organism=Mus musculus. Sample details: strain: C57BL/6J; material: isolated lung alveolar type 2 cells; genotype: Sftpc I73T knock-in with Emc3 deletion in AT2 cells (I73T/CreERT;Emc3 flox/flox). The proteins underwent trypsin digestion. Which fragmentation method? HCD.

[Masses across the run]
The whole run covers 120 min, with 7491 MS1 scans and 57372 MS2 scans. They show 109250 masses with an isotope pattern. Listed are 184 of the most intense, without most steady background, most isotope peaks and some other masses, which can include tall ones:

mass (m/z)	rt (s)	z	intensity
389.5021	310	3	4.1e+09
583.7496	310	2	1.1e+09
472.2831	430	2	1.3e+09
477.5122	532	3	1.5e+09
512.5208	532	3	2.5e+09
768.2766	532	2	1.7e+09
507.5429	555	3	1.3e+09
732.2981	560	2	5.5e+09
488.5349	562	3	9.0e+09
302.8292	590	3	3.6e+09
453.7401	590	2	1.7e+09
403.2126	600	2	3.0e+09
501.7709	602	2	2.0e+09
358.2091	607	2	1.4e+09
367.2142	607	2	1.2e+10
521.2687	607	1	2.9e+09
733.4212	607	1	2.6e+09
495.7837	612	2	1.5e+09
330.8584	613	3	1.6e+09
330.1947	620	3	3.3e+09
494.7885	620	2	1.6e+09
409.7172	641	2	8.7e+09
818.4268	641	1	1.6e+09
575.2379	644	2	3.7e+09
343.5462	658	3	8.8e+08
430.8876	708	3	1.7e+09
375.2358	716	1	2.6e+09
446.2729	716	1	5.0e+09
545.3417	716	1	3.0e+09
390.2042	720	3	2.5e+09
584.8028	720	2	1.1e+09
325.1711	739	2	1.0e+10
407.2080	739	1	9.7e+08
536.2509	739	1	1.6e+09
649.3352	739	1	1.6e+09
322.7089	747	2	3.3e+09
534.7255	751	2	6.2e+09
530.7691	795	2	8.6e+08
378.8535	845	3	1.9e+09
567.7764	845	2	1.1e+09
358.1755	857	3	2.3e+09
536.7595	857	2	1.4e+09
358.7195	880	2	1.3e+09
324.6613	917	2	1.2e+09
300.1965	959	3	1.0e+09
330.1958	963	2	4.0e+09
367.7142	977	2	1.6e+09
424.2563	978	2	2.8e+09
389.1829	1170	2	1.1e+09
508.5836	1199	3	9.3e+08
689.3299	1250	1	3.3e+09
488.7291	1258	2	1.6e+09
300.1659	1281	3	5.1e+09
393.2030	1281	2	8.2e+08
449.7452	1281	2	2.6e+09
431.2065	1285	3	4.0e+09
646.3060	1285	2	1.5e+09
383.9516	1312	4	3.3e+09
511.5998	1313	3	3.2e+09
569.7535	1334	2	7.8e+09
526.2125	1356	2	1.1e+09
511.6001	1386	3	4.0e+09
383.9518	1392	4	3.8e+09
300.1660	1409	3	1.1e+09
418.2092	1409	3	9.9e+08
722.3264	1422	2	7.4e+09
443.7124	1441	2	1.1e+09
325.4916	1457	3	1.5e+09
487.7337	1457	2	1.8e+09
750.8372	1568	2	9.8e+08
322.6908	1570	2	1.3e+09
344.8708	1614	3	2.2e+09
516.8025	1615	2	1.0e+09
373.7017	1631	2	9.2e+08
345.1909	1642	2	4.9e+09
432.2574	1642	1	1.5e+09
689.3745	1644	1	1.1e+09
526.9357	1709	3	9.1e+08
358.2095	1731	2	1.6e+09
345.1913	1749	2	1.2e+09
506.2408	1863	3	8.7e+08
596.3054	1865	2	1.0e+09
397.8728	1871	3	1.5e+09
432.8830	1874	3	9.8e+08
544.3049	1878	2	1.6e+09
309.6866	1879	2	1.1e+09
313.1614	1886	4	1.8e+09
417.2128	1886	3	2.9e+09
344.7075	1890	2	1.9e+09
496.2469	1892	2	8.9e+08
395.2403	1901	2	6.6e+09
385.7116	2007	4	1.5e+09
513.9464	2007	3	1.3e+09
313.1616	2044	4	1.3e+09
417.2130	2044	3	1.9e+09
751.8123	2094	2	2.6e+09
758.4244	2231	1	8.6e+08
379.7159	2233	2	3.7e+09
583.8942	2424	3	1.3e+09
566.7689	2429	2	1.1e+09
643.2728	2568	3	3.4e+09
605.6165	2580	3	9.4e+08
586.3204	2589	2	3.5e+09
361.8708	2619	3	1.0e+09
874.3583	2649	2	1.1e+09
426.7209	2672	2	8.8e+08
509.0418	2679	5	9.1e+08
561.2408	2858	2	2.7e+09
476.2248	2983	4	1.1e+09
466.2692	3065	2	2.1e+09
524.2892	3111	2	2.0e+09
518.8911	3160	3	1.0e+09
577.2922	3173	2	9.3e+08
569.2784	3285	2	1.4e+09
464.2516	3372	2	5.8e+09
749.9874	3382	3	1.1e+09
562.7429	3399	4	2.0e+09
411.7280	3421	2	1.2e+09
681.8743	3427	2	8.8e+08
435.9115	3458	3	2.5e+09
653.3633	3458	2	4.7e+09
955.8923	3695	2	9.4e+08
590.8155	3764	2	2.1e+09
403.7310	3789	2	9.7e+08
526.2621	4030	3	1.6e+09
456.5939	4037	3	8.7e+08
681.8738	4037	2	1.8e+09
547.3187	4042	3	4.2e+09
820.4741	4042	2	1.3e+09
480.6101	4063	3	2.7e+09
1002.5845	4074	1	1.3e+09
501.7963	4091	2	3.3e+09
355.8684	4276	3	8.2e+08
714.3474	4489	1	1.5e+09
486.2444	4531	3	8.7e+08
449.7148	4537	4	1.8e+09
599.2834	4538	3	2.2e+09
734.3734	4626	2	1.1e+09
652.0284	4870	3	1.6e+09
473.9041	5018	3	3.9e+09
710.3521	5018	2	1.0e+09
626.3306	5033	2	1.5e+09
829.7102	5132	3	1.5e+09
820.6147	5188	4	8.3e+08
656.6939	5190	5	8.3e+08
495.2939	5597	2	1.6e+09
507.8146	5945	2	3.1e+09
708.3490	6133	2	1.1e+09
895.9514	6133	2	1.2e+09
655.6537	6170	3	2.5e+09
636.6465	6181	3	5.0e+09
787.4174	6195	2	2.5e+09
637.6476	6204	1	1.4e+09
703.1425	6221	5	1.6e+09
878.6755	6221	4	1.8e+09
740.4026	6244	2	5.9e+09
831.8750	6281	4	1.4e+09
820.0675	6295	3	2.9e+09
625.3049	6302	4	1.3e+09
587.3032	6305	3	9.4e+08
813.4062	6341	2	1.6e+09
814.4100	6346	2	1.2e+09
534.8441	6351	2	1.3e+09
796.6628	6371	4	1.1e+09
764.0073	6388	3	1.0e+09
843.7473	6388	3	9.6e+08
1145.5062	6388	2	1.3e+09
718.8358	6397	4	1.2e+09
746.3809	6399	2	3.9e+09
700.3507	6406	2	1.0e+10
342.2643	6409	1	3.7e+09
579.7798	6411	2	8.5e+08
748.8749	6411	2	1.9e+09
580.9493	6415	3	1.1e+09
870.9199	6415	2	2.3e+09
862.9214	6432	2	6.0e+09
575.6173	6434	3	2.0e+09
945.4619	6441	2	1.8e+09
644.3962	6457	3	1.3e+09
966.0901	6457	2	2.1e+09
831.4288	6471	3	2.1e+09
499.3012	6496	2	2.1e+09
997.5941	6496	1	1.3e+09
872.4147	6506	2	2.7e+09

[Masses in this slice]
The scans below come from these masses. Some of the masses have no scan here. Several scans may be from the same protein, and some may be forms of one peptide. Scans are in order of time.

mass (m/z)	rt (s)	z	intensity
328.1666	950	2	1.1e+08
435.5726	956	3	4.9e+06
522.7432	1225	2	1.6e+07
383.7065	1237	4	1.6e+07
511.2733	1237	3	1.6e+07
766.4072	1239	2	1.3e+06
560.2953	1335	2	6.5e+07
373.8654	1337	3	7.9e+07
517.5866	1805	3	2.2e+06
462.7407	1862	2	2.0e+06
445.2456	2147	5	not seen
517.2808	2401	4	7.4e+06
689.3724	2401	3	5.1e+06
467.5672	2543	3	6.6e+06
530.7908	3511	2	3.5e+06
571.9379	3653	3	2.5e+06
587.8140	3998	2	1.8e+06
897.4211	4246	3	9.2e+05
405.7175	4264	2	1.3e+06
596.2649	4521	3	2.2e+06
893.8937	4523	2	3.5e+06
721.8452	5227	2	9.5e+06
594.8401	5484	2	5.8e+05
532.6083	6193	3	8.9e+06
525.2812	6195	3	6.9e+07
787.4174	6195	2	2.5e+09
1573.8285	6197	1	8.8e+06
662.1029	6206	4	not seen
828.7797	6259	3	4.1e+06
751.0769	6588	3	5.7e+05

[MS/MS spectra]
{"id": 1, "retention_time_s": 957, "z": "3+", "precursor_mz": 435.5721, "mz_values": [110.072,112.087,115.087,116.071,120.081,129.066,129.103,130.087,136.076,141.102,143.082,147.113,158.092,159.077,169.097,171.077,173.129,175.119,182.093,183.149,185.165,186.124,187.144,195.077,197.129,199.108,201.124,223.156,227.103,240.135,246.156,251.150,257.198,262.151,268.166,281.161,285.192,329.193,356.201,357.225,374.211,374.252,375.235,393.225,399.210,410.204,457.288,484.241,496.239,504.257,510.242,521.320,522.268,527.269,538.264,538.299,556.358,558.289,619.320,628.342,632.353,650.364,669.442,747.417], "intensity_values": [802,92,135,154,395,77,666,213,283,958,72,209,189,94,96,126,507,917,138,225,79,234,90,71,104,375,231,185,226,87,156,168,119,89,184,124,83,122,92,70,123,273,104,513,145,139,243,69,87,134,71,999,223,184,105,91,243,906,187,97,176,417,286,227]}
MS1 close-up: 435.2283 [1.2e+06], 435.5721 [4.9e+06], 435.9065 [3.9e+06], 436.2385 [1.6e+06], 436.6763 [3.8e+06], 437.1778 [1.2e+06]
Best hit: K(cam)VSADPEFARK
How sure: 0.80
Also possible: (cam)-KVSADPEFARK 0.10
The fragments leave the site open.
Protein: Carbonyl reductase [NADPH] 2 (Cbr2, P08074)
Fragment annotation (first sequence):
* 112.087 = R-NH3 immonium
* 120.081 = F immonium
* 129.103 = y1-H2O
* 130.087 = y1-NH3
* 147.113 = y1
* 257.198 = a2
* 268.166 = b2-NH3
* 285.192 = b2
* 357.225 = y3-NH3
* 374.211 = y6²⁺
* 374.252 = y3
* 504.257 = int EFAR
* 521.320 = y4
* 558.289 = b5
* 632.353 = y5-H2O
* 650.364 = y5
* 747.417 = y6

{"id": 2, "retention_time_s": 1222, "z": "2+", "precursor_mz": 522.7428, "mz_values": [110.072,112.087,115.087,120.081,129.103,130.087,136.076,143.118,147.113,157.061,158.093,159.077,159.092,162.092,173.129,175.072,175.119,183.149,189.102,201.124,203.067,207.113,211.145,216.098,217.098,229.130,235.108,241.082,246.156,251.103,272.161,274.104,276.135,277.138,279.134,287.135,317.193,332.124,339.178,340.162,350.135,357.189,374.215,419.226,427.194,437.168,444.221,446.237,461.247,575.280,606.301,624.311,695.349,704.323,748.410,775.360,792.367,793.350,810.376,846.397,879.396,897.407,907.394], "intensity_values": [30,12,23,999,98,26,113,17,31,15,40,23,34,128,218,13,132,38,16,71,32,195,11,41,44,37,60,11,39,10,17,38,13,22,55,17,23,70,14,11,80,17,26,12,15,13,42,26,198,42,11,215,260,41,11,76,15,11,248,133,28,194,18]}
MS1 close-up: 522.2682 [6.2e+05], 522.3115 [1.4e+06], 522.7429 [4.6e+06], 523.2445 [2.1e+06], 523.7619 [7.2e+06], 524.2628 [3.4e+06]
Best hit: FSDAYSQAR
How sure: 0.99
Also possible: none found
Protein: Mitochondria-eating protein (Spata18, Q0P557)
Fragment annotation:
* 112.087 = R-NH3 immonium
* 120.081 = F immonium
* 136.076 = Y immonium
* 158.093 = y1-NH3
* 175.072 = int SD-CO
* 175.119 = y1
* 203.067 = int SD
* 207.113 = a2
* 216.098 = int SQ
* 217.098 = b2-H2O
* 229.130 = y2-NH3
* 235.108 = b2
* 246.156 = y2
* 251.103 = int YS
* 274.104 = int SDA
* 287.135 = int SQA
* 332.124 = b3-H2O
* 350.135 = b3
* 357.189 = y3-NH3
* 374.215 = y3
* 437.168 = int SDAY
* 444.221 = y4-NH3
* 461.247 = y4
* 606.301 = y5-H2O
* 624.311 = y5
* 695.349 = y6
* 792.367 = y7-H2O
* 793.350 = y7-NH3
* 810.376 = y7
* 879.396 = y8-H2O
* 897.407 = y8

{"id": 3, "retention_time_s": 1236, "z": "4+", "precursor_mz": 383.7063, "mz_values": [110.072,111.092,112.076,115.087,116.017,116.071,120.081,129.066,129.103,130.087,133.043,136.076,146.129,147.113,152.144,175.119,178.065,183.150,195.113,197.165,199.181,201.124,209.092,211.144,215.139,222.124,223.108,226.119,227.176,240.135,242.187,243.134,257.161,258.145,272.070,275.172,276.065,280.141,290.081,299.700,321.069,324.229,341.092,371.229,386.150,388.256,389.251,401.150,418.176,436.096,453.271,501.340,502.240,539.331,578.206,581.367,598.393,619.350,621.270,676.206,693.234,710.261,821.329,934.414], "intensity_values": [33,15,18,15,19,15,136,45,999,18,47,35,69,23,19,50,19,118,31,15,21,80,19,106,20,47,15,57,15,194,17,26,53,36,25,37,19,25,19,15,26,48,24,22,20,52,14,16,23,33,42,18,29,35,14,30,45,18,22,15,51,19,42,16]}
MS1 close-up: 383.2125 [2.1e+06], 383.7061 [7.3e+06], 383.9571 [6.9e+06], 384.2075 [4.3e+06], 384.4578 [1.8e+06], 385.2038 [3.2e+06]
Best hit: KSQAWSDMPQIIK
How sure: 0.85
Also possible: none found
Protein: Capping protein inhibiting regulator of actin like (Cracdl, E9Q3M9)
Fragment annotation:
* 129.103 = y1-H2O
* 130.087 = y1-NH3
* 147.113 = y1
* 242.187 = y2-H2O
* 299.700 = y5²⁺
* 501.340 = y4
* 581.367 = y5-NH3
* 598.393 = y5
* 934.414 = b8

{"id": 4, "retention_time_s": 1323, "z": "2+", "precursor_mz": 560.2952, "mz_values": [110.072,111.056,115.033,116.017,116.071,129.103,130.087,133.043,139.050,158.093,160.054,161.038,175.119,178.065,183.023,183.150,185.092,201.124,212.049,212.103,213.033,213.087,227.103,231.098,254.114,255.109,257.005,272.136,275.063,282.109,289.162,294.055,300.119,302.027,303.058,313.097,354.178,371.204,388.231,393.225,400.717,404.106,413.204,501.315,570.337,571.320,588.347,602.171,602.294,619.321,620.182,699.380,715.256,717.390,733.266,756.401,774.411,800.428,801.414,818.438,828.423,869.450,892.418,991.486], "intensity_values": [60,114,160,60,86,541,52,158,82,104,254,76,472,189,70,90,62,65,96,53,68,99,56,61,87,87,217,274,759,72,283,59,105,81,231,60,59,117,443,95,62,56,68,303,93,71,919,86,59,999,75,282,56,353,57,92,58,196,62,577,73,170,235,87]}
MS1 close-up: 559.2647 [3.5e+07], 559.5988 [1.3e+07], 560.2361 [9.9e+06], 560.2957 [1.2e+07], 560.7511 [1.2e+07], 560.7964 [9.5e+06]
Best hit: KVSADPEFAR
How sure: 0.99
Also possible: none found
Protein: Carbonyl reductase [NADPH] 2 (Cbr2, P08074)
Fragment annotation:
* 158.093 = y1-NH3
* 175.119 = y1
* 393.225 = y3
* 602.294 = y5-NH3
* 619.321 = y5
* 892.418 = y8
* 991.486 = y9

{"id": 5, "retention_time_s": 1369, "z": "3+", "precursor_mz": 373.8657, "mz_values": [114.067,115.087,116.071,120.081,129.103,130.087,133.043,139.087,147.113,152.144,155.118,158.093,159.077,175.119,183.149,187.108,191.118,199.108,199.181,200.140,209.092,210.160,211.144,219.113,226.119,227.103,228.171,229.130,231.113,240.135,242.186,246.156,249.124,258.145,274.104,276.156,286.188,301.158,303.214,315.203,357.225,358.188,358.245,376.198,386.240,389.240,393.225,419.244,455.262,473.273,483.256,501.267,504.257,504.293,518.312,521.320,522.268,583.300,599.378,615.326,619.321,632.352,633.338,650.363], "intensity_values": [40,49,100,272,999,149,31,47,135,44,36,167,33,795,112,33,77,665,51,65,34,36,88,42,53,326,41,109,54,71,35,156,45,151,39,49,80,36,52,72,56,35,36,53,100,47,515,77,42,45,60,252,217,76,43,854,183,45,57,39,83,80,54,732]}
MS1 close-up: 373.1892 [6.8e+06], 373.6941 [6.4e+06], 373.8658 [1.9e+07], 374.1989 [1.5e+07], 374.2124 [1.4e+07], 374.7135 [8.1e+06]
The same neutral mass as scan 4, in a different charge state. Shared peaks include that scan's y1, y3 and y5.
Best hit: KVSADPEFAR
How sure: 0.99
Also possible: none found
Protein: Carbonyl reductase [NADPH] 2 (Cbr2, P08074)
Fragment annotation:
* 120.081 = F immonium
* 158.093 = y1-NH3
* 175.119 = y1
* 210.160 = b2-H2O
* 211.144 = b2-NH3
* 228.171 = b2
* 229.130 = y2-NH3
* 240.135 = int VSA-H2O
* 246.156 = y2
* 258.145 = int VSA
* 274.104 = int SAD
* 301.158 = y5-H2O²⁺
* 315.203 = b3
* 358.245 = a4
* 376.198 = y3-NH3
* 386.240 = b4
* 393.225 = y3
* 473.273 = a5
* 483.256 = b5-H2O
* 501.267 = b5
* 504.257 = y4-H2O
* 522.268 = y4
* 619.321 = y5

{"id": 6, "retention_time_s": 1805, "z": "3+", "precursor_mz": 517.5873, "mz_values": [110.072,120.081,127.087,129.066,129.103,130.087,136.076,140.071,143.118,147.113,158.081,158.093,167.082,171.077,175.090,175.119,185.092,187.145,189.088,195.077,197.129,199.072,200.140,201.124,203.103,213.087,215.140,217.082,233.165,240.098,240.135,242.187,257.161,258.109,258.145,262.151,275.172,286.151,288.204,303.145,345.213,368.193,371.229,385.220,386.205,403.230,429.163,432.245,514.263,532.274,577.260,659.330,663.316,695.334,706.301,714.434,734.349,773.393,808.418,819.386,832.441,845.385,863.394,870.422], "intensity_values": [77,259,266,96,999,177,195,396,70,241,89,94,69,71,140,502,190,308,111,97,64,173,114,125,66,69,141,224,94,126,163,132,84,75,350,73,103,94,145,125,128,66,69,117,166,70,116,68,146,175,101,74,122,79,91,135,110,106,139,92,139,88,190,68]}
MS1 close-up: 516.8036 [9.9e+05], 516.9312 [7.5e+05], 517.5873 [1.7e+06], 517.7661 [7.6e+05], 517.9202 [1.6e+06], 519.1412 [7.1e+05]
Best hit: ETSELKEAMEQQK
How sure: 0.99
Also possible: none found
Protein: Ribosome-binding protein 1 (Rrbp1, Q99PL5)
Fragment annotation:
* 129.103 = y1-H2O
* 130.087 = y1-NH3
* 147.113 = y1
* 203.103 = a2
* 213.087 = b2-H2O
* 257.161 = y2-H2O
* 258.145 = y2-NH3
* 275.172 = y2
* 371.229 = int ELK
* 385.220 = y3-H2O
* 386.205 = y3-NH3
* 403.230 = y3
* 429.163 = b4-H2O
* 514.263 = y4-H2O
* 532.274 = y4
* 663.316 = y5
* 734.349 = y6
* 845.385 = y7-H2O
* 863.394 = y7
* 870.422 = b8-H2O

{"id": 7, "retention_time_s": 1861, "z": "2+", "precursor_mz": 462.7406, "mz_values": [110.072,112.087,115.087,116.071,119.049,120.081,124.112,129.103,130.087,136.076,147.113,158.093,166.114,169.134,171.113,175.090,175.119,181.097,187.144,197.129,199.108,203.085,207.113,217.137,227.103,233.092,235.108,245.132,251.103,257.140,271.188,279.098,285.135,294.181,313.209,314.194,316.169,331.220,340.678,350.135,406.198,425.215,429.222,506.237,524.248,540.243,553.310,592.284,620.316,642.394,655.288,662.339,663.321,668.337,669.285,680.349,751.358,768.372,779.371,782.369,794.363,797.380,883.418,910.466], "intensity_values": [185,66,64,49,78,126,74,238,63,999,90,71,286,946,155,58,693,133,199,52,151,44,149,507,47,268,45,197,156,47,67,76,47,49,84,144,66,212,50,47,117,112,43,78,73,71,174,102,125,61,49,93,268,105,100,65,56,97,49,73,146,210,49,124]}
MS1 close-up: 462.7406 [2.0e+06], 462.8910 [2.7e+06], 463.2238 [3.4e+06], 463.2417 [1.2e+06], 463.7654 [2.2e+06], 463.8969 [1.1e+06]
Best hit: MLAYDRR
How sure: 0.85
Also possible: LMAYDRR 0.10
These differ by one swap of neighbours.
Protein: DNA polymerase zeta catalytic subunit (Rev3l, Q61493)
Fragment annotation (first sequence):
* 112.087 = R-NH3 immonium
* 136.076 = Y immonium
* 158.093 = y1-NH3
* 175.119 = y1
* 217.137 = a2
* 245.132 = b2
* 313.209 = y2-H2O
* 314.194 = y2-NH3
* 316.169 = b3
* 331.220 = y2
* 340.678 = y5²⁺
* 350.135 = int AYD
* 429.222 = y3-NH3
* 506.237 = int AYDR
* 592.284 = y4-NH3
* 662.339 = y5-H2O
* 663.321 = y5-NH3
* 680.349 = y5

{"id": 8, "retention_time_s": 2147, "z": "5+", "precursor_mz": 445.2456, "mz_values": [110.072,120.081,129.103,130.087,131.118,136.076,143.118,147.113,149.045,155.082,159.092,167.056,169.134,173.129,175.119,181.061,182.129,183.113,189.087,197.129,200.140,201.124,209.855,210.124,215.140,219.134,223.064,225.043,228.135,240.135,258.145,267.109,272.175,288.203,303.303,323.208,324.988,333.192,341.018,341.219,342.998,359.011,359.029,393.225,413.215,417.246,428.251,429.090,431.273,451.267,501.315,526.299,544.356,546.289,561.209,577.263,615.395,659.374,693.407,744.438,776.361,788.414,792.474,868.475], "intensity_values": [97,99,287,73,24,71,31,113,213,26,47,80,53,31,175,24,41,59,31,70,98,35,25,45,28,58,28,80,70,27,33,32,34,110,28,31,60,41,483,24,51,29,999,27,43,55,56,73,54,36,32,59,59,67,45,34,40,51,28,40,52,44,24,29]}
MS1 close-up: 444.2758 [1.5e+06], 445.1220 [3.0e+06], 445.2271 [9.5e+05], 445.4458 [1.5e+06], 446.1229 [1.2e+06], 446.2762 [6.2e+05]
Best hit: QVLQLQASHKESEEALQKR
How sure: 0.90
Also possible: none found
Protein: Ribosome-binding protein 1 (Rrbp1, Q99PL5)
Fragment annotation:
* 110.072 = H immonium
* 175.119 = y1
* 200.140 = a2
* 210.124 = b2-H2O
* 228.135 = b2
* 323.208 = b3-H2O
* 341.219 = b3
* 431.273 = y3
* 451.267 = b4-H2O
* 544.356 = y4
* 615.395 = y5
* 744.438 = y6

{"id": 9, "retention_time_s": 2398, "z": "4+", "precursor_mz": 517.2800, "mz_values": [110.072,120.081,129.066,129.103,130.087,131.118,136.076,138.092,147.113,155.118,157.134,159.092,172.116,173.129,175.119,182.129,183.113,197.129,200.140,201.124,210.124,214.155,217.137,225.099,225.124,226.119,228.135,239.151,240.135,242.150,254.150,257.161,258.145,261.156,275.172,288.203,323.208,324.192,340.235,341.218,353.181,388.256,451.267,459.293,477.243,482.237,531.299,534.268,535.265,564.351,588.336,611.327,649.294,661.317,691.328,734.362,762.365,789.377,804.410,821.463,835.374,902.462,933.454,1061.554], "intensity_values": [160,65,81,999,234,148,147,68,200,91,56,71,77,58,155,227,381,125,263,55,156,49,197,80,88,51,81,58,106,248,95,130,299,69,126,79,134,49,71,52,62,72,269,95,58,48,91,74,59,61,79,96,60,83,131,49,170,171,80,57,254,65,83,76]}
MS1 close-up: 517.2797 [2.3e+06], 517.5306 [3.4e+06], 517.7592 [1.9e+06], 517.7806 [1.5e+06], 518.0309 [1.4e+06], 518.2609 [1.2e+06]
Compared with scan 8, the neutral mass is about 156.10 Da lighter. Recurring here: that scan's b2 and b3. Moved by the same mass: that scan's y3 to 275.172 (y2 here), y4 to 388.256 (y3 here), y5 to 459.293 (y4 here), y6 to 588.336 (y5 here).
Best hit: QVLQLQASHKESEEALQK
How sure: 0.99
Also possible: none found
Protein: Ribosome-binding protein 1 (Rrbp1, Q99PL5)
Fragment annotation:
* 110.072 = H immonium
* 129.103 = y1-H2O
* 130.087 = y1-NH3
* 138.092 = y2²⁺
* 147.113 = y1
* 200.140 = a2
* 210.124 = b2-H2O
* 228.135 = b2
* 257.161 = y2-H2O
* 258.145 = y2-NH3
* 275.172 = y2
* 323.208 = b3-H2O
* 324.192 = b3-NH3
* 341.218 = b3
* 388.256 = y3
* 451.267 = b4-H2O
* 459.293 = y4
* 482.237 = int SHKE
* 564.351 = b5-H2O
* 588.336 = y5
* 734.362 = y13-NH3²⁺
* 804.410 = y7
* 933.454 = y8
* 1061.554 = y9

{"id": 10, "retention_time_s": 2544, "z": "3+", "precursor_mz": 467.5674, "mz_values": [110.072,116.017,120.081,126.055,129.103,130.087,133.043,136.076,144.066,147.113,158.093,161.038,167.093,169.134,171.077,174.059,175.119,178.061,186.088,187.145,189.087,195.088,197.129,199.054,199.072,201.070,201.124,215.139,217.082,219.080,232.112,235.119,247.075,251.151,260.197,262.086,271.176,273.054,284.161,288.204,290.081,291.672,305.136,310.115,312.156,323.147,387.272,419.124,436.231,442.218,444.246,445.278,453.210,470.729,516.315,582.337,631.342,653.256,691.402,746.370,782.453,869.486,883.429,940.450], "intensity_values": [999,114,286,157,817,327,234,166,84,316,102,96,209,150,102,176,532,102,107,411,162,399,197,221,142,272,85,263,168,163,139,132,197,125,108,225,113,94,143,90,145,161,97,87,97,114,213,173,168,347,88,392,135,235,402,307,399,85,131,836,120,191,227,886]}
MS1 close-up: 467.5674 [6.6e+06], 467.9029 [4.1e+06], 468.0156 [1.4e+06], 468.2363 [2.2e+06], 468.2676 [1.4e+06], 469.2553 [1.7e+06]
Best hit: C(cam)EELSSLHGQLK
How sure: 0.99
Also possible: none found
Protein: Ribosome-binding protein 1 (Rrbp1, Q99PL5)
Fragment annotation:
* 110.072 = H immonium
* 129.103 = y1-H2O
* 130.087 = y1-NH3
* 133.043 = a1
* 147.113 = y1
* 260.197 = y2
* 262.086 = a2
* 290.081 = b2
* 291.672 = y5²⁺
* 323.147 = int HGQ
* 419.124 = b3
* 436.231 = int LHGQ
* 445.278 = y4
* 582.337 = y5
* 782.453 = y7
* 869.486 = y8
Probable second peptide in the scan: MDTIGHDDEVIR (3+), giving y1 175.119, b2 247.075, y2 288.204, y3 387.272, y4 516.315, y5 631.342, y6 746.370, y7 883.429, y8 940.450

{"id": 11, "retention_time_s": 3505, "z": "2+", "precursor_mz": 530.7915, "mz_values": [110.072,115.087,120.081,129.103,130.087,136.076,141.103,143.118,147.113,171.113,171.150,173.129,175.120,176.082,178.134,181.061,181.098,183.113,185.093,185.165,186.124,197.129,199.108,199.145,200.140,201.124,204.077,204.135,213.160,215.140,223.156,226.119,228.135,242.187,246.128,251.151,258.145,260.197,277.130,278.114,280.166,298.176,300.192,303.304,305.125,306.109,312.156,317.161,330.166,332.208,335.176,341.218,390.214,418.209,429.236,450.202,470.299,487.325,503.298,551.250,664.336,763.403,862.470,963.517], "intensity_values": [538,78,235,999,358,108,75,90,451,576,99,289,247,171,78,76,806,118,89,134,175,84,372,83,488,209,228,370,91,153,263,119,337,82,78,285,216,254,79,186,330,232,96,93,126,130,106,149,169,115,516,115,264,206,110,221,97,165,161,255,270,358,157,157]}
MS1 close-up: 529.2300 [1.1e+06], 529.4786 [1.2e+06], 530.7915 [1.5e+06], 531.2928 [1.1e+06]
Best hit: PTVVLTDMGK
How sure: 0.99
Also possible: none found
Protein: Carbonyl reductase [NADPH] 2 (Cbr2, P08074)
Fragment annotation:
* 129.103 = y1-H2O
* 130.087 = y1-NH3
* 147.113 = y1
* 171.113 = a2
* 181.098 = b2-H2O
* 186.124 = y2-H2O
* 199.108 = b2
* 204.135 = y2
* 280.166 = b3-H2O
* 298.176 = b3
* 300.192 = int TVV
* 312.156 = int LTD-H2O
* 330.166 = int LTD
* 335.176 = y3
* 429.236 = int VLTD
* 450.202 = y4
* 551.250 = y5
* 664.336 = y6
* 763.403 = y7
* 862.470 = y8
* 963.517 = y9

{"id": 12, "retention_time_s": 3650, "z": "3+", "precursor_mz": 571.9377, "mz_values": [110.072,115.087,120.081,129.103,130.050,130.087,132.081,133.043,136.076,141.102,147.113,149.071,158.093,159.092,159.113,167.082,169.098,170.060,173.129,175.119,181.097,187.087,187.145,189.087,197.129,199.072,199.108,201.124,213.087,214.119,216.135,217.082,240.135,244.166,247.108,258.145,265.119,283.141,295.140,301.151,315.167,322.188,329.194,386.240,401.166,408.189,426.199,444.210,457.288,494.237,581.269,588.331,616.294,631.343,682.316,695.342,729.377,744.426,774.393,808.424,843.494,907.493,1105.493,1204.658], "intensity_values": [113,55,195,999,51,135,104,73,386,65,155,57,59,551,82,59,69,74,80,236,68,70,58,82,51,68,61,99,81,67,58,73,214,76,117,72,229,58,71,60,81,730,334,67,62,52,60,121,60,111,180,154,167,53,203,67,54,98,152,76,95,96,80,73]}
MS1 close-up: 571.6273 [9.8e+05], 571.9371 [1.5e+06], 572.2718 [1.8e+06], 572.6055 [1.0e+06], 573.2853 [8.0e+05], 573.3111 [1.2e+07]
Best hit: KSLGDDISSETSGDFR
How sure: 0.99
Also possible: none found
Protein: Annexin A3 (Anxa3, O35639)
Fragment annotation:
* 120.081 = F immonium
* 158.093 = y1-NH3
* 175.119 = y1
* 199.108 = b2-NH3
* 216.135 = b2
* 240.135 = int SLG-H2O
* 258.145 = int SLG
* 322.188 = y2
* 386.240 = b4
* 401.166 = int LGDD
* 494.237 = y4
* 581.269 = y5
* 616.294 = b6
* 682.316 = y6
* 729.377 = b7
Probable second peptide in the scan: EYWMDSEGEMKPGR (3+), giving y3 329.194, y4 457.288, y5 588.331, y7 774.393, y10 1105.493

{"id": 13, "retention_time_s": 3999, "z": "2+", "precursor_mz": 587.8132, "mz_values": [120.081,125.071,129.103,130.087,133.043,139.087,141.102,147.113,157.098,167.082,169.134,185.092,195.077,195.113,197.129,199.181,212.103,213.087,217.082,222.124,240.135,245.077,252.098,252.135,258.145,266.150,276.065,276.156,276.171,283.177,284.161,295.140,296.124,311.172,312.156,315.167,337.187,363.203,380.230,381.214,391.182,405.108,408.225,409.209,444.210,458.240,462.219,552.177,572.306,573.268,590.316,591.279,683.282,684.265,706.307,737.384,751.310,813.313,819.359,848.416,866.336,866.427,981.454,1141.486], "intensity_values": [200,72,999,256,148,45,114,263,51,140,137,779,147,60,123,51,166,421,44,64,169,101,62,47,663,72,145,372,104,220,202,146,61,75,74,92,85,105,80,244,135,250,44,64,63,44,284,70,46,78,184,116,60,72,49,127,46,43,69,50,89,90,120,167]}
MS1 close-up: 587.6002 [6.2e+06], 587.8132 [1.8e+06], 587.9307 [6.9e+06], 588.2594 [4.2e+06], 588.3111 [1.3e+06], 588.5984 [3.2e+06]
Best hit: NPTVVLTDMGK
How sure: 0.55
Also possible: none found
Protein: Carbonyl reductase [NADPH] 2 (Cbr2, P08074), if the peptide is right
Fragment annotation:
* 129.103 = y1-H2O
* 130.087 = y1-NH3
* 147.113 = y1
* 195.077 = b2-NH3
* 212.103 = b2
* 295.140 = b3-H2O
* 296.124 = b3-NH3

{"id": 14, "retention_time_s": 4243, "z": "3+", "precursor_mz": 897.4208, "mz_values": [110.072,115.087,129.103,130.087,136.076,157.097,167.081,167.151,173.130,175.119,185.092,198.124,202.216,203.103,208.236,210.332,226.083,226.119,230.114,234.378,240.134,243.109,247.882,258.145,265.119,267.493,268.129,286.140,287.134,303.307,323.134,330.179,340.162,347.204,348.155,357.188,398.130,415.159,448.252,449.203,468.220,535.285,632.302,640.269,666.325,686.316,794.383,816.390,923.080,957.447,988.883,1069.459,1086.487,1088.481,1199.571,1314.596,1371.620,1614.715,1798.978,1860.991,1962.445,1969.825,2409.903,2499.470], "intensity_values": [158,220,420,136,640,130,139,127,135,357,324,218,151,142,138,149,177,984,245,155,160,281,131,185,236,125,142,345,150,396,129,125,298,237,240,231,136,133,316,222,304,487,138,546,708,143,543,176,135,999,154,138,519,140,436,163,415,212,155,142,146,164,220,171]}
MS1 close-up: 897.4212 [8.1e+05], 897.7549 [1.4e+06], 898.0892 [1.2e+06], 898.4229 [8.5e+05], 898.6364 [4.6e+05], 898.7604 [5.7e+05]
Best hit: TTTYTQGVPQNQGDLEYQMSTTAR
How sure: 0.99
Also possible: none found
Protein: Junction plakoglobin (Jup, Q02257)
Fragment annotation:
* 129.103 = int GV-CO
* 136.076 = Y immonium
* 157.097 = int GV
* 175.119 = y1
* 185.092 = b2-H2O
* 198.124 = int PQ-CO
* 203.103 = b2
* 226.119 = int PQ
* 230.114 = int TQ
* 243.109 = int QN
* 265.119 = int TY
* 286.140 = b3-H2O
* 287.134 = int TQG
* 330.179 = y3-NH3
* 340.162 = int PQN
* 347.204 = y3
* 415.159 = int NQGD
* 448.252 = y4
* 449.203 = b4-H2O
* 468.220 = int PQNQ
* 535.285 = y5
* 640.269 = int PQNQGD
* 666.325 = y6
* 686.316 = y12²⁺
* 794.383 = y7
* 957.447 = y8
* 1069.459 = y9-NH3
* 1086.487 = y9
* 1199.571 = y10
* 1314.596 = y11
* 1371.620 = y12

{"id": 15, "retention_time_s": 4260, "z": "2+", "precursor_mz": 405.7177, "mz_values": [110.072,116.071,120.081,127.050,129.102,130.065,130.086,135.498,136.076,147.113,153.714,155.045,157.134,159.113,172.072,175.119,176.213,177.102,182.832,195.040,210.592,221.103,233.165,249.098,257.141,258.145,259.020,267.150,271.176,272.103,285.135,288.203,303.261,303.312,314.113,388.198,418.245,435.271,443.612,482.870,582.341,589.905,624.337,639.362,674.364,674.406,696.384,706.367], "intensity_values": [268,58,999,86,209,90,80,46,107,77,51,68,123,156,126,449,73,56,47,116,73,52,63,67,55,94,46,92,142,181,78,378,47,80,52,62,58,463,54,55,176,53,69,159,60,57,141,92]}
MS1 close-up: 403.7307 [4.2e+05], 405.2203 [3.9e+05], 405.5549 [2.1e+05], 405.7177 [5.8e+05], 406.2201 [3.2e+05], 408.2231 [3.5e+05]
Best hit: NGGFFLR
How sure: 0.99
Also possible: none found
Protein: Fibroblast growth factor 2 (Fgf2, P15655)
Fragment annotation:
* 120.081 = F immonium
* 155.045 = b2-NH3
* 172.072 = b2
* 175.119 = y1
* 271.176 = y2-NH3
* 288.203 = y2
* 418.245 = y3-NH3
* 435.271 = y3
* 582.341 = y4
* 639.362 = y5
* 696.384 = y6

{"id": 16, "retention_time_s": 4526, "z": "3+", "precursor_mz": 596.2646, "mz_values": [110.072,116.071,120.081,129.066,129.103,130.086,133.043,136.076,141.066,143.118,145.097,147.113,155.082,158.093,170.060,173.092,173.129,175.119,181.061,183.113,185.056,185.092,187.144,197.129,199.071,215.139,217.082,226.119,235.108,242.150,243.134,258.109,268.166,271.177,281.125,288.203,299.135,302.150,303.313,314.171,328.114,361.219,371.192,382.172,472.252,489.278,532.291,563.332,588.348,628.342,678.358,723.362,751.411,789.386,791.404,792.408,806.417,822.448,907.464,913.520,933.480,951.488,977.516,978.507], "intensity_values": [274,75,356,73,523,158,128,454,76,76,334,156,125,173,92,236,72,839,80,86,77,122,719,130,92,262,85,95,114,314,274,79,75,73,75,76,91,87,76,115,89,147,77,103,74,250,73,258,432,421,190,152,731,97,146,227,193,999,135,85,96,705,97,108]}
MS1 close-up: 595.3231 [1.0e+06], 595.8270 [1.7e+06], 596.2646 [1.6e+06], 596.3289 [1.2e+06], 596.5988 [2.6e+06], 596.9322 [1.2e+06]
Best hit: TAESEMC(cam)ATQDFQLR
How sure: 0.99
Also possible: none found
Protein: Mitochondria-eating protein (Spata18, Q0P557)
Fragment annotation:
* 120.081 = F immonium
* 133.043 = C(cam) immonium
* 145.097 = a2
* 155.082 = b2-H2O
* 158.093 = y1-NH3
* 173.092 = b2
* 175.119 = y1
* 271.177 = y2-NH3
* 288.203 = y2
* 563.332 = y4
* 678.358 = y5
* 789.386 = y6-NH3
* 806.417 = y6
* 907.464 = y7
* 978.507 = y8

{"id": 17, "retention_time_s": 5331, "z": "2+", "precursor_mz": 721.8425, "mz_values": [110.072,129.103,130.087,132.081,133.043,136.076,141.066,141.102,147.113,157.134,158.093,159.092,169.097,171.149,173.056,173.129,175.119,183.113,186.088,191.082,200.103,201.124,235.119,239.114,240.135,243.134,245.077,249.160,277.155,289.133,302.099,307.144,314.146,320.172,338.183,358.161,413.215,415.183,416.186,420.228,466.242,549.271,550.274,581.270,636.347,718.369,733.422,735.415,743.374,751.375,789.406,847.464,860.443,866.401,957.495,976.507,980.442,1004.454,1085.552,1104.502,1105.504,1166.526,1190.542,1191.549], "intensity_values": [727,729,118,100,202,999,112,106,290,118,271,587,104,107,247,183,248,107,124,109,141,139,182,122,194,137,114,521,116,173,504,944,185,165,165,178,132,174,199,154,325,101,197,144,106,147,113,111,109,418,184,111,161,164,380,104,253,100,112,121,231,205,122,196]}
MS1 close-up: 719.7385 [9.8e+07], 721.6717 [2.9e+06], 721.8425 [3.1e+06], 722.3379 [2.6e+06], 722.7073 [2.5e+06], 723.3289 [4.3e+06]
Best hit: IYWNDGLDQYR
How sure: 0.99
Also possible: none found
Protein: Bifunctional 3'-phosphoadenosine 5'-phosphosulfate synthase 1 (Papss1, Q60967)
Fragment annotation:
* 136.076 = Y immonium
* 158.093 = y1-NH3
* 159.092 = W immonium
* 175.119 = y1
* 249.160 = a2
* 277.155 = b2
* 320.172 = y2-H2O
* 338.183 = y2
* 466.242 = y3
* 581.270 = y4
* 751.375 = y6
* 866.401 = y7
* 980.442 = y8
* 1105.504 = b9
* 1166.526 = y9

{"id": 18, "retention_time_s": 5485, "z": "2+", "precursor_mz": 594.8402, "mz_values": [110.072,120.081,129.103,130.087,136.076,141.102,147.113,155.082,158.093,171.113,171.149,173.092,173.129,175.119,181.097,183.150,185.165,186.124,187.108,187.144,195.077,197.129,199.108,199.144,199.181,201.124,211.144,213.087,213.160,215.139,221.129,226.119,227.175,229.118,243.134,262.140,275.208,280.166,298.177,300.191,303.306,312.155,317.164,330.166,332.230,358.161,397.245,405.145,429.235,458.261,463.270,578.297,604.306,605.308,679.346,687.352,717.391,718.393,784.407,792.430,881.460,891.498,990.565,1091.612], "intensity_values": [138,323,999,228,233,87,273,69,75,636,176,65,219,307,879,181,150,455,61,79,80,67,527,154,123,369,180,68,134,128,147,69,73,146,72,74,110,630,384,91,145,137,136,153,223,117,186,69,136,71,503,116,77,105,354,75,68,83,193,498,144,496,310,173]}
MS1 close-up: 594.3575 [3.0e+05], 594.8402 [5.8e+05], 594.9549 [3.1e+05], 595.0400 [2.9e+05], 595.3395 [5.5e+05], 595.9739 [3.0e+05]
Relative to scan 11, this peptide measures about 128.10 Da heavier. Recurring here: that scan's b2, b3 and y1. Shifted by that mass: that scan's y2 to 332.230 (y3 here), y3 to 463.270 (y4 here), y4 to 578.297 (y5 here), y5 to 679.346 (y6 here), y6 to 792.430 (y7 here).
Best hit: PTVVLTDMGKK
How sure: 0.99
Also possible: none found
Protein: Carbonyl reductase [NADPH] 2 (Cbr2, P08074)
Fragment annotation:
* 129.103 = y1-H2O
* 130.087 = y1-NH3
* 147.113 = y1
* 171.113 = a2
* 171.149 = int VV-CO
* 173.129 = int TV-CO
* 181.097 = b2-H2O
* 185.165 = int VL-CO
* 186.124 = int GK
* 187.144 = int LT-CO
* 197.129 = int LT-H2O
* 199.108 = b2
* 199.144 = int VV
* 201.124 = int TV
* 213.160 = int VL
* 215.139 = int LT
* 275.208 = y2
* 280.166 = b3-H2O
* 298.177 = b3
* 300.191 = int TVV
* 312.155 = int LTD-H2O
* 317.164 = int MGK
* 330.166 = int LTD
* 332.230 = y3
* 397.245 = b4
* 405.145 = int TDMG
* 429.235 = int VLTD
* 463.270 = y4
* 578.297 = y5
* 679.346 = y6
* 792.430 = y7
* 891.498 = y8
* 990.565 = y9
* 1091.612 = y10

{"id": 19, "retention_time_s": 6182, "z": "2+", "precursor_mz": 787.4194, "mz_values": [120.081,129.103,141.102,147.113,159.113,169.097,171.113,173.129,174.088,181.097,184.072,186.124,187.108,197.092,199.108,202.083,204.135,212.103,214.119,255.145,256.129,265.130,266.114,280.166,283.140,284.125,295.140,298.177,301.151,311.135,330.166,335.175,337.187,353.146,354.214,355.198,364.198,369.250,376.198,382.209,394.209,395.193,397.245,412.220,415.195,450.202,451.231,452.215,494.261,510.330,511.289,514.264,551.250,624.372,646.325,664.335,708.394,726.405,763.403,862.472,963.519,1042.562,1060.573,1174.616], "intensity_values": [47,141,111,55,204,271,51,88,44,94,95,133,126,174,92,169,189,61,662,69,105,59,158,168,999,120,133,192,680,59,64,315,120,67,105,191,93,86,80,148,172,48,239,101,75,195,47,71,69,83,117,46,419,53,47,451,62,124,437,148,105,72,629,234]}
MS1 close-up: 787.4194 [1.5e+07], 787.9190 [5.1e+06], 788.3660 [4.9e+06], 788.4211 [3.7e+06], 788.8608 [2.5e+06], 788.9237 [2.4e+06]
Against scan 11, this peptide measures about 513.26 Da heavier. Recurring here: that scan's y2, y3, y4, y5, y6, y7, y8 and y9.
Best hit: VNSVNPTVVLTDMGK
How sure: 0.99
Also possible: none found
Protein: Carbonyl reductase [NADPH] 2 (Cbr2, P08074)
Fragment annotation:
* 129.103 = y1-H2O
* 147.113 = y1
* 171.113 = int PT-CO
* 174.088 = int NS-CO
* 181.097 = int PT-H2O
* 184.072 = int NS-H2O
* 186.124 = a2
* 187.108 = y2-NH3
* 197.092 = b2-NH3
* 199.108 = int PT
* 202.083 = int NS
* 204.135 = y2
* 212.103 = int NP
* 214.119 = b2
* 280.166 = int PTV-H2O
* 283.140 = b3-H2O
* 284.125 = b3-NH3
* 298.177 = int PTV
* 301.151 = b3
* 330.166 = int LTD
* 335.175 = y3
* 382.209 = y7²⁺
* 397.245 = int PTVV
* 412.220 = int VNPT
* 415.195 = int NSVN
* 450.202 = y4
* 510.330 = int PTVVL
* 514.264 = b5
* 551.250 = y5
* 646.325 = y6-H2O
* 664.335 = y6
* 763.403 = y7
* 862.472 = y8
* 963.519 = y9
* 1042.562 = y10-H2O
* 1060.573 = y10
* 1174.616 = y11

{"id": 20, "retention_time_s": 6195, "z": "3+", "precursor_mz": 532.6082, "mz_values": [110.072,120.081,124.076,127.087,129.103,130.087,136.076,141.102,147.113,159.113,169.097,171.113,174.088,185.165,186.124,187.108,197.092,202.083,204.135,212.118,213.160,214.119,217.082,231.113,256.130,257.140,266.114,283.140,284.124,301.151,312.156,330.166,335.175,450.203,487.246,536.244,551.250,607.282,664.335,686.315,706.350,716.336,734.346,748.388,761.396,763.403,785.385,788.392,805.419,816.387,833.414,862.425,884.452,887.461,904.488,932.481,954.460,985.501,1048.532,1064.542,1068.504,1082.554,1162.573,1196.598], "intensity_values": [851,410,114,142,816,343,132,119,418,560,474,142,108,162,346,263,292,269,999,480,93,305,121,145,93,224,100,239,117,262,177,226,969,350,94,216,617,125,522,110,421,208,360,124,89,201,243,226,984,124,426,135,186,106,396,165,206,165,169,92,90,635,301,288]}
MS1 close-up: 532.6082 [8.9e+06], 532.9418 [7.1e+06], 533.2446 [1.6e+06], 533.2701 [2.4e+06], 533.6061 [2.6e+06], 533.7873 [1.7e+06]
Best hit: none found

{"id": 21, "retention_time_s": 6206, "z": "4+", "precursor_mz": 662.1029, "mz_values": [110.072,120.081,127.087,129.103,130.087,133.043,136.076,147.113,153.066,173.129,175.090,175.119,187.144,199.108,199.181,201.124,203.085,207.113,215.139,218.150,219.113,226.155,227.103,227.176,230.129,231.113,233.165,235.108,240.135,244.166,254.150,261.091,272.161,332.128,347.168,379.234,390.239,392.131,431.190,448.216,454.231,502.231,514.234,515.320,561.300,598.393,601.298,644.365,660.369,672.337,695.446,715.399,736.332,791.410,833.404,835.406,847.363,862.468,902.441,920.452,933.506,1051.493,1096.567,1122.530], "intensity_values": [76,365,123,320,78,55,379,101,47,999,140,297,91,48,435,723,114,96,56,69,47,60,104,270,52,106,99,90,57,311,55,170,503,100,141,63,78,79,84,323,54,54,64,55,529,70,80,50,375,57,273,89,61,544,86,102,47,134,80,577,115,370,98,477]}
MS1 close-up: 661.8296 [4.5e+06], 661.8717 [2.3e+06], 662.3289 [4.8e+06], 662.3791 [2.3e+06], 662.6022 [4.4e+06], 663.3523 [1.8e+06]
Best hit: QFAPEYEKIASTLKDNDPPIAVAK
How sure: 0.90
Also possible: none found
Protein: Protein disulfide-isomerase A4 (Pdia4, P08003)
Fragment annotation:
* 120.081 = F immonium
* 129.103 = y1-H2O
* 130.087 = y1-NH3
* 136.076 = Y immonium
* 147.113 = y1
* 201.124 = y2-NH3
* 218.150 = y2
* 598.393 = y6
* 695.446 = y7
* 736.332 = b6
* 847.363 = b7-H2O
Probable second peptide in the scan: LLYAFAEATVPK (2+), giving b2 227.176, y2 244.166, b3 390.239, y5 515.320, y6 644.365, y7 715.399, y8 862.468, y9 933.506, y10 1096.567

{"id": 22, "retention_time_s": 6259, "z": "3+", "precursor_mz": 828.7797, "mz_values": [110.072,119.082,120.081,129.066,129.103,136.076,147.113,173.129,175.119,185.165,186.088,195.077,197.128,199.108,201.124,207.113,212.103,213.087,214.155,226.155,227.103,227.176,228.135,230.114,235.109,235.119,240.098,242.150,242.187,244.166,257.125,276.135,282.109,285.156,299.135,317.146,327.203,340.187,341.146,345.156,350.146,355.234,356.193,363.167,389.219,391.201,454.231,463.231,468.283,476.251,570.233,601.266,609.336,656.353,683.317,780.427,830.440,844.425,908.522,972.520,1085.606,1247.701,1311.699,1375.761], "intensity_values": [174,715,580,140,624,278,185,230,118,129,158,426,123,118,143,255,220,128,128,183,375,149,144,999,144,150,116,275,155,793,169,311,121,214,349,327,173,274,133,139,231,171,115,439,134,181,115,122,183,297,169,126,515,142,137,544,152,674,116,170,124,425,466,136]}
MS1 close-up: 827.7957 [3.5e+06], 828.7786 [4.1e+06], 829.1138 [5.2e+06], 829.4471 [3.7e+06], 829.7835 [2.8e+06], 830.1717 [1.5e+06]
Best hit: TQSFQLIVQGAPELKPNEIM(ox)PK
How sure: 0.90
Also possible: none found
Protein: Basal cell adhesion molecule (Bcam, Q9R069)
Fragment annotation:
* 120.081 = F immonium
* 129.103 = y1-H2O
* 147.113 = y1
* 212.103 = b2-H2O
* 213.087 = b2-NH3
* 226.155 = y2-H2O
* 230.114 = b2
* 244.166 = y2
* 257.125 = int QGA
* 285.156 = int VQG
* 299.135 = b3-H2O
* 317.146 = b3
* 327.203 = y3-CH4SO
* 340.187 = int PEL
* 341.146 = int PNE
* 345.156 = int QSF-H2O
* 355.234 = int QLI
* 356.193 = int VQGA
* 363.167 = int QSF
* 389.219 = int FQL
* 391.201 = y3
* 454.231 = int PNEI
* 468.283 = int PELK
* 476.251 = int SFQL
* 601.266 = int PNEIM(ox)
* 656.353 = y11²⁺
* 780.427 = y7-CH4SO
* 844.425 = y7
* 908.522 = y8-CH4SO
* 972.520 = y8
* 1085.606 = y9
* 1247.701 = y11-CH4SO
* 1311.699 = y11
* 1375.761 = y13-CH4SO

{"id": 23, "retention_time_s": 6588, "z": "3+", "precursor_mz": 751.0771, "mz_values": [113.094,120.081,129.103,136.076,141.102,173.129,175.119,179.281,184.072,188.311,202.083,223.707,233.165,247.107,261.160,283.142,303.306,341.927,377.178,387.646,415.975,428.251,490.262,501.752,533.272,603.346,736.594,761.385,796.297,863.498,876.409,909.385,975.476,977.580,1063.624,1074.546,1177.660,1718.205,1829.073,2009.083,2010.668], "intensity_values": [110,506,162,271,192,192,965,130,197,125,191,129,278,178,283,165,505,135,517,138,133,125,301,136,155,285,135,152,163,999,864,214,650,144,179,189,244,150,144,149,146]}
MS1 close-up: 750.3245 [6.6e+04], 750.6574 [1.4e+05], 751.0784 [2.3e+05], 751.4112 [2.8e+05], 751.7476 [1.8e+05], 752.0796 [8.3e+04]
Best hit: KFAE(cam)VEDVVNSILFLLSDR
How sure: 0.35
Also possible: K(cam)FAEVEDVVNSILFLLSDR 0.25; (cam)-KFAEVEDVVNSILFLLSDR 0.05
The fragments leave the site open.
Protein: Carbonyl reductase [NADPH] 2 (Cbr2, P08074), if the peptide is right
Fragment annotation (first sequence):
* 120.081 = F immonium
* 175.119 = y1
* 184.072 = int NS-H2O
* 202.083 = int NS
* 233.165 = int LF-CO
* 261.160 = int LF
* 377.178 = y3
* 428.251 = int NSIL
* 490.262 = y4
* 533.272 = b4
* 603.346 = y5
* 761.385 = b6
* 863.498 = y7
* 876.409 = b7
* 975.476 = b8
* 1063.624 = y9
* 1074.546 = b9
* 1177.660 = y10

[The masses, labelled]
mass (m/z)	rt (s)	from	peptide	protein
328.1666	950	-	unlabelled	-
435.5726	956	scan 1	K(cam)VSADPEFARK (site uncertain)	Cbr2
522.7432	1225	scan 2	FSDAYSQAR	Spata18
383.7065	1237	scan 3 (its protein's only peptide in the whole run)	KSQAWSDMPQIIK	Cracdl (rests on one peptide)
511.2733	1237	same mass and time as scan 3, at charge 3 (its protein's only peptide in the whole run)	KSQAWSDMPQIIK	Cracdl (rests on one peptide)
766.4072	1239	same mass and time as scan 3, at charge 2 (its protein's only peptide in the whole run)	KSQAWSDMPQIIK	Cracdl (rests on one peptide)
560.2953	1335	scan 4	KVSADPEFAR	Cbr2
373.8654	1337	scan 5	KVSADPEFAR	Cbr2
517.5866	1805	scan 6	ETSELKEAMEQQK	Rrbp1
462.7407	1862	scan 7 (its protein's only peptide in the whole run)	MLAYDRR	Rev3l (rests on one peptide)
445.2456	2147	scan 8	QVLQLQASHKESEEALQKR	Rrbp1
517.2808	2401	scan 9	QVLQLQASHKESEEALQK	Rrbp1
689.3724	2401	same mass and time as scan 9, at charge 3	QVLQLQASHKESEEALQK	Rrbp1
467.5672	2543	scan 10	C(cam)EELSSLHGQLK	Rrbp1
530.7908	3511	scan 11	PTVVLTDMGK	Cbr2
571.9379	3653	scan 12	KSLGDDISSETSGDFR	Anxa3
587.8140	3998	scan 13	NPTVVLTDMGK (uncertain)	Cbr2, if the peptide is right
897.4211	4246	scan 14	TTTYTQGVPQNQGDLEYQMSTTAR	Jup
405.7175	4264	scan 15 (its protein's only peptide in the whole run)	NGGFFLR	Fgf2 (rests on one peptide)
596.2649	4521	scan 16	TAESEMC(cam)ATQDFQLR	Spata18
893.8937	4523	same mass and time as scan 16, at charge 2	TAESEMC(cam)ATQDFQLR	Spata18
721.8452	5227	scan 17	IYWNDGLDQYR	Papss1
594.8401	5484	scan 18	PTVVLTDMGKK	Cbr2
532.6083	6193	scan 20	unlabelled	-
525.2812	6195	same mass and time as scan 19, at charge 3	VNSVNPTVVLTDMGK	Cbr2
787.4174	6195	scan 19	VNSVNPTVVLTDMGK	Cbr2
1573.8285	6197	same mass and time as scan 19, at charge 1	VNSVNPTVVLTDMGK	Cbr2
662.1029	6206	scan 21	QFAPEYEKIASTLKDNDPPIAVAK	Pdia4
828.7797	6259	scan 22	TQSFQLIVQGAPELKPNEIM(ox)PK	Bcam
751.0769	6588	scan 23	KFAE(cam)VEDVVNSILFLLSDR (only a guess)	Cbr2, if the peptide is right

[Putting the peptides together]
- Scans 1, 4, 5, 11, 18 and 19: 5 peptides of Carbonyl reductase [NADPH] 2 (Cbr2, P08074). These scans cover residues 174-199 of its 244 residues. Scans 13 and 23 may belong here too.
- Scans 2 and 16: 2 peptides of Mitochondria-eating protein (Spata18, Q0P557). These scans cover residues 94-108 and 304-312 of its 537 residues.
- Scans 6, 8, 9 and 10: 4 peptides of Ribosome-binding protein 1 (Rrbp1, Q99PL5). These scans cover residues 1068-1086, 1136-1147 and 1202-1214 of its 1605 residues.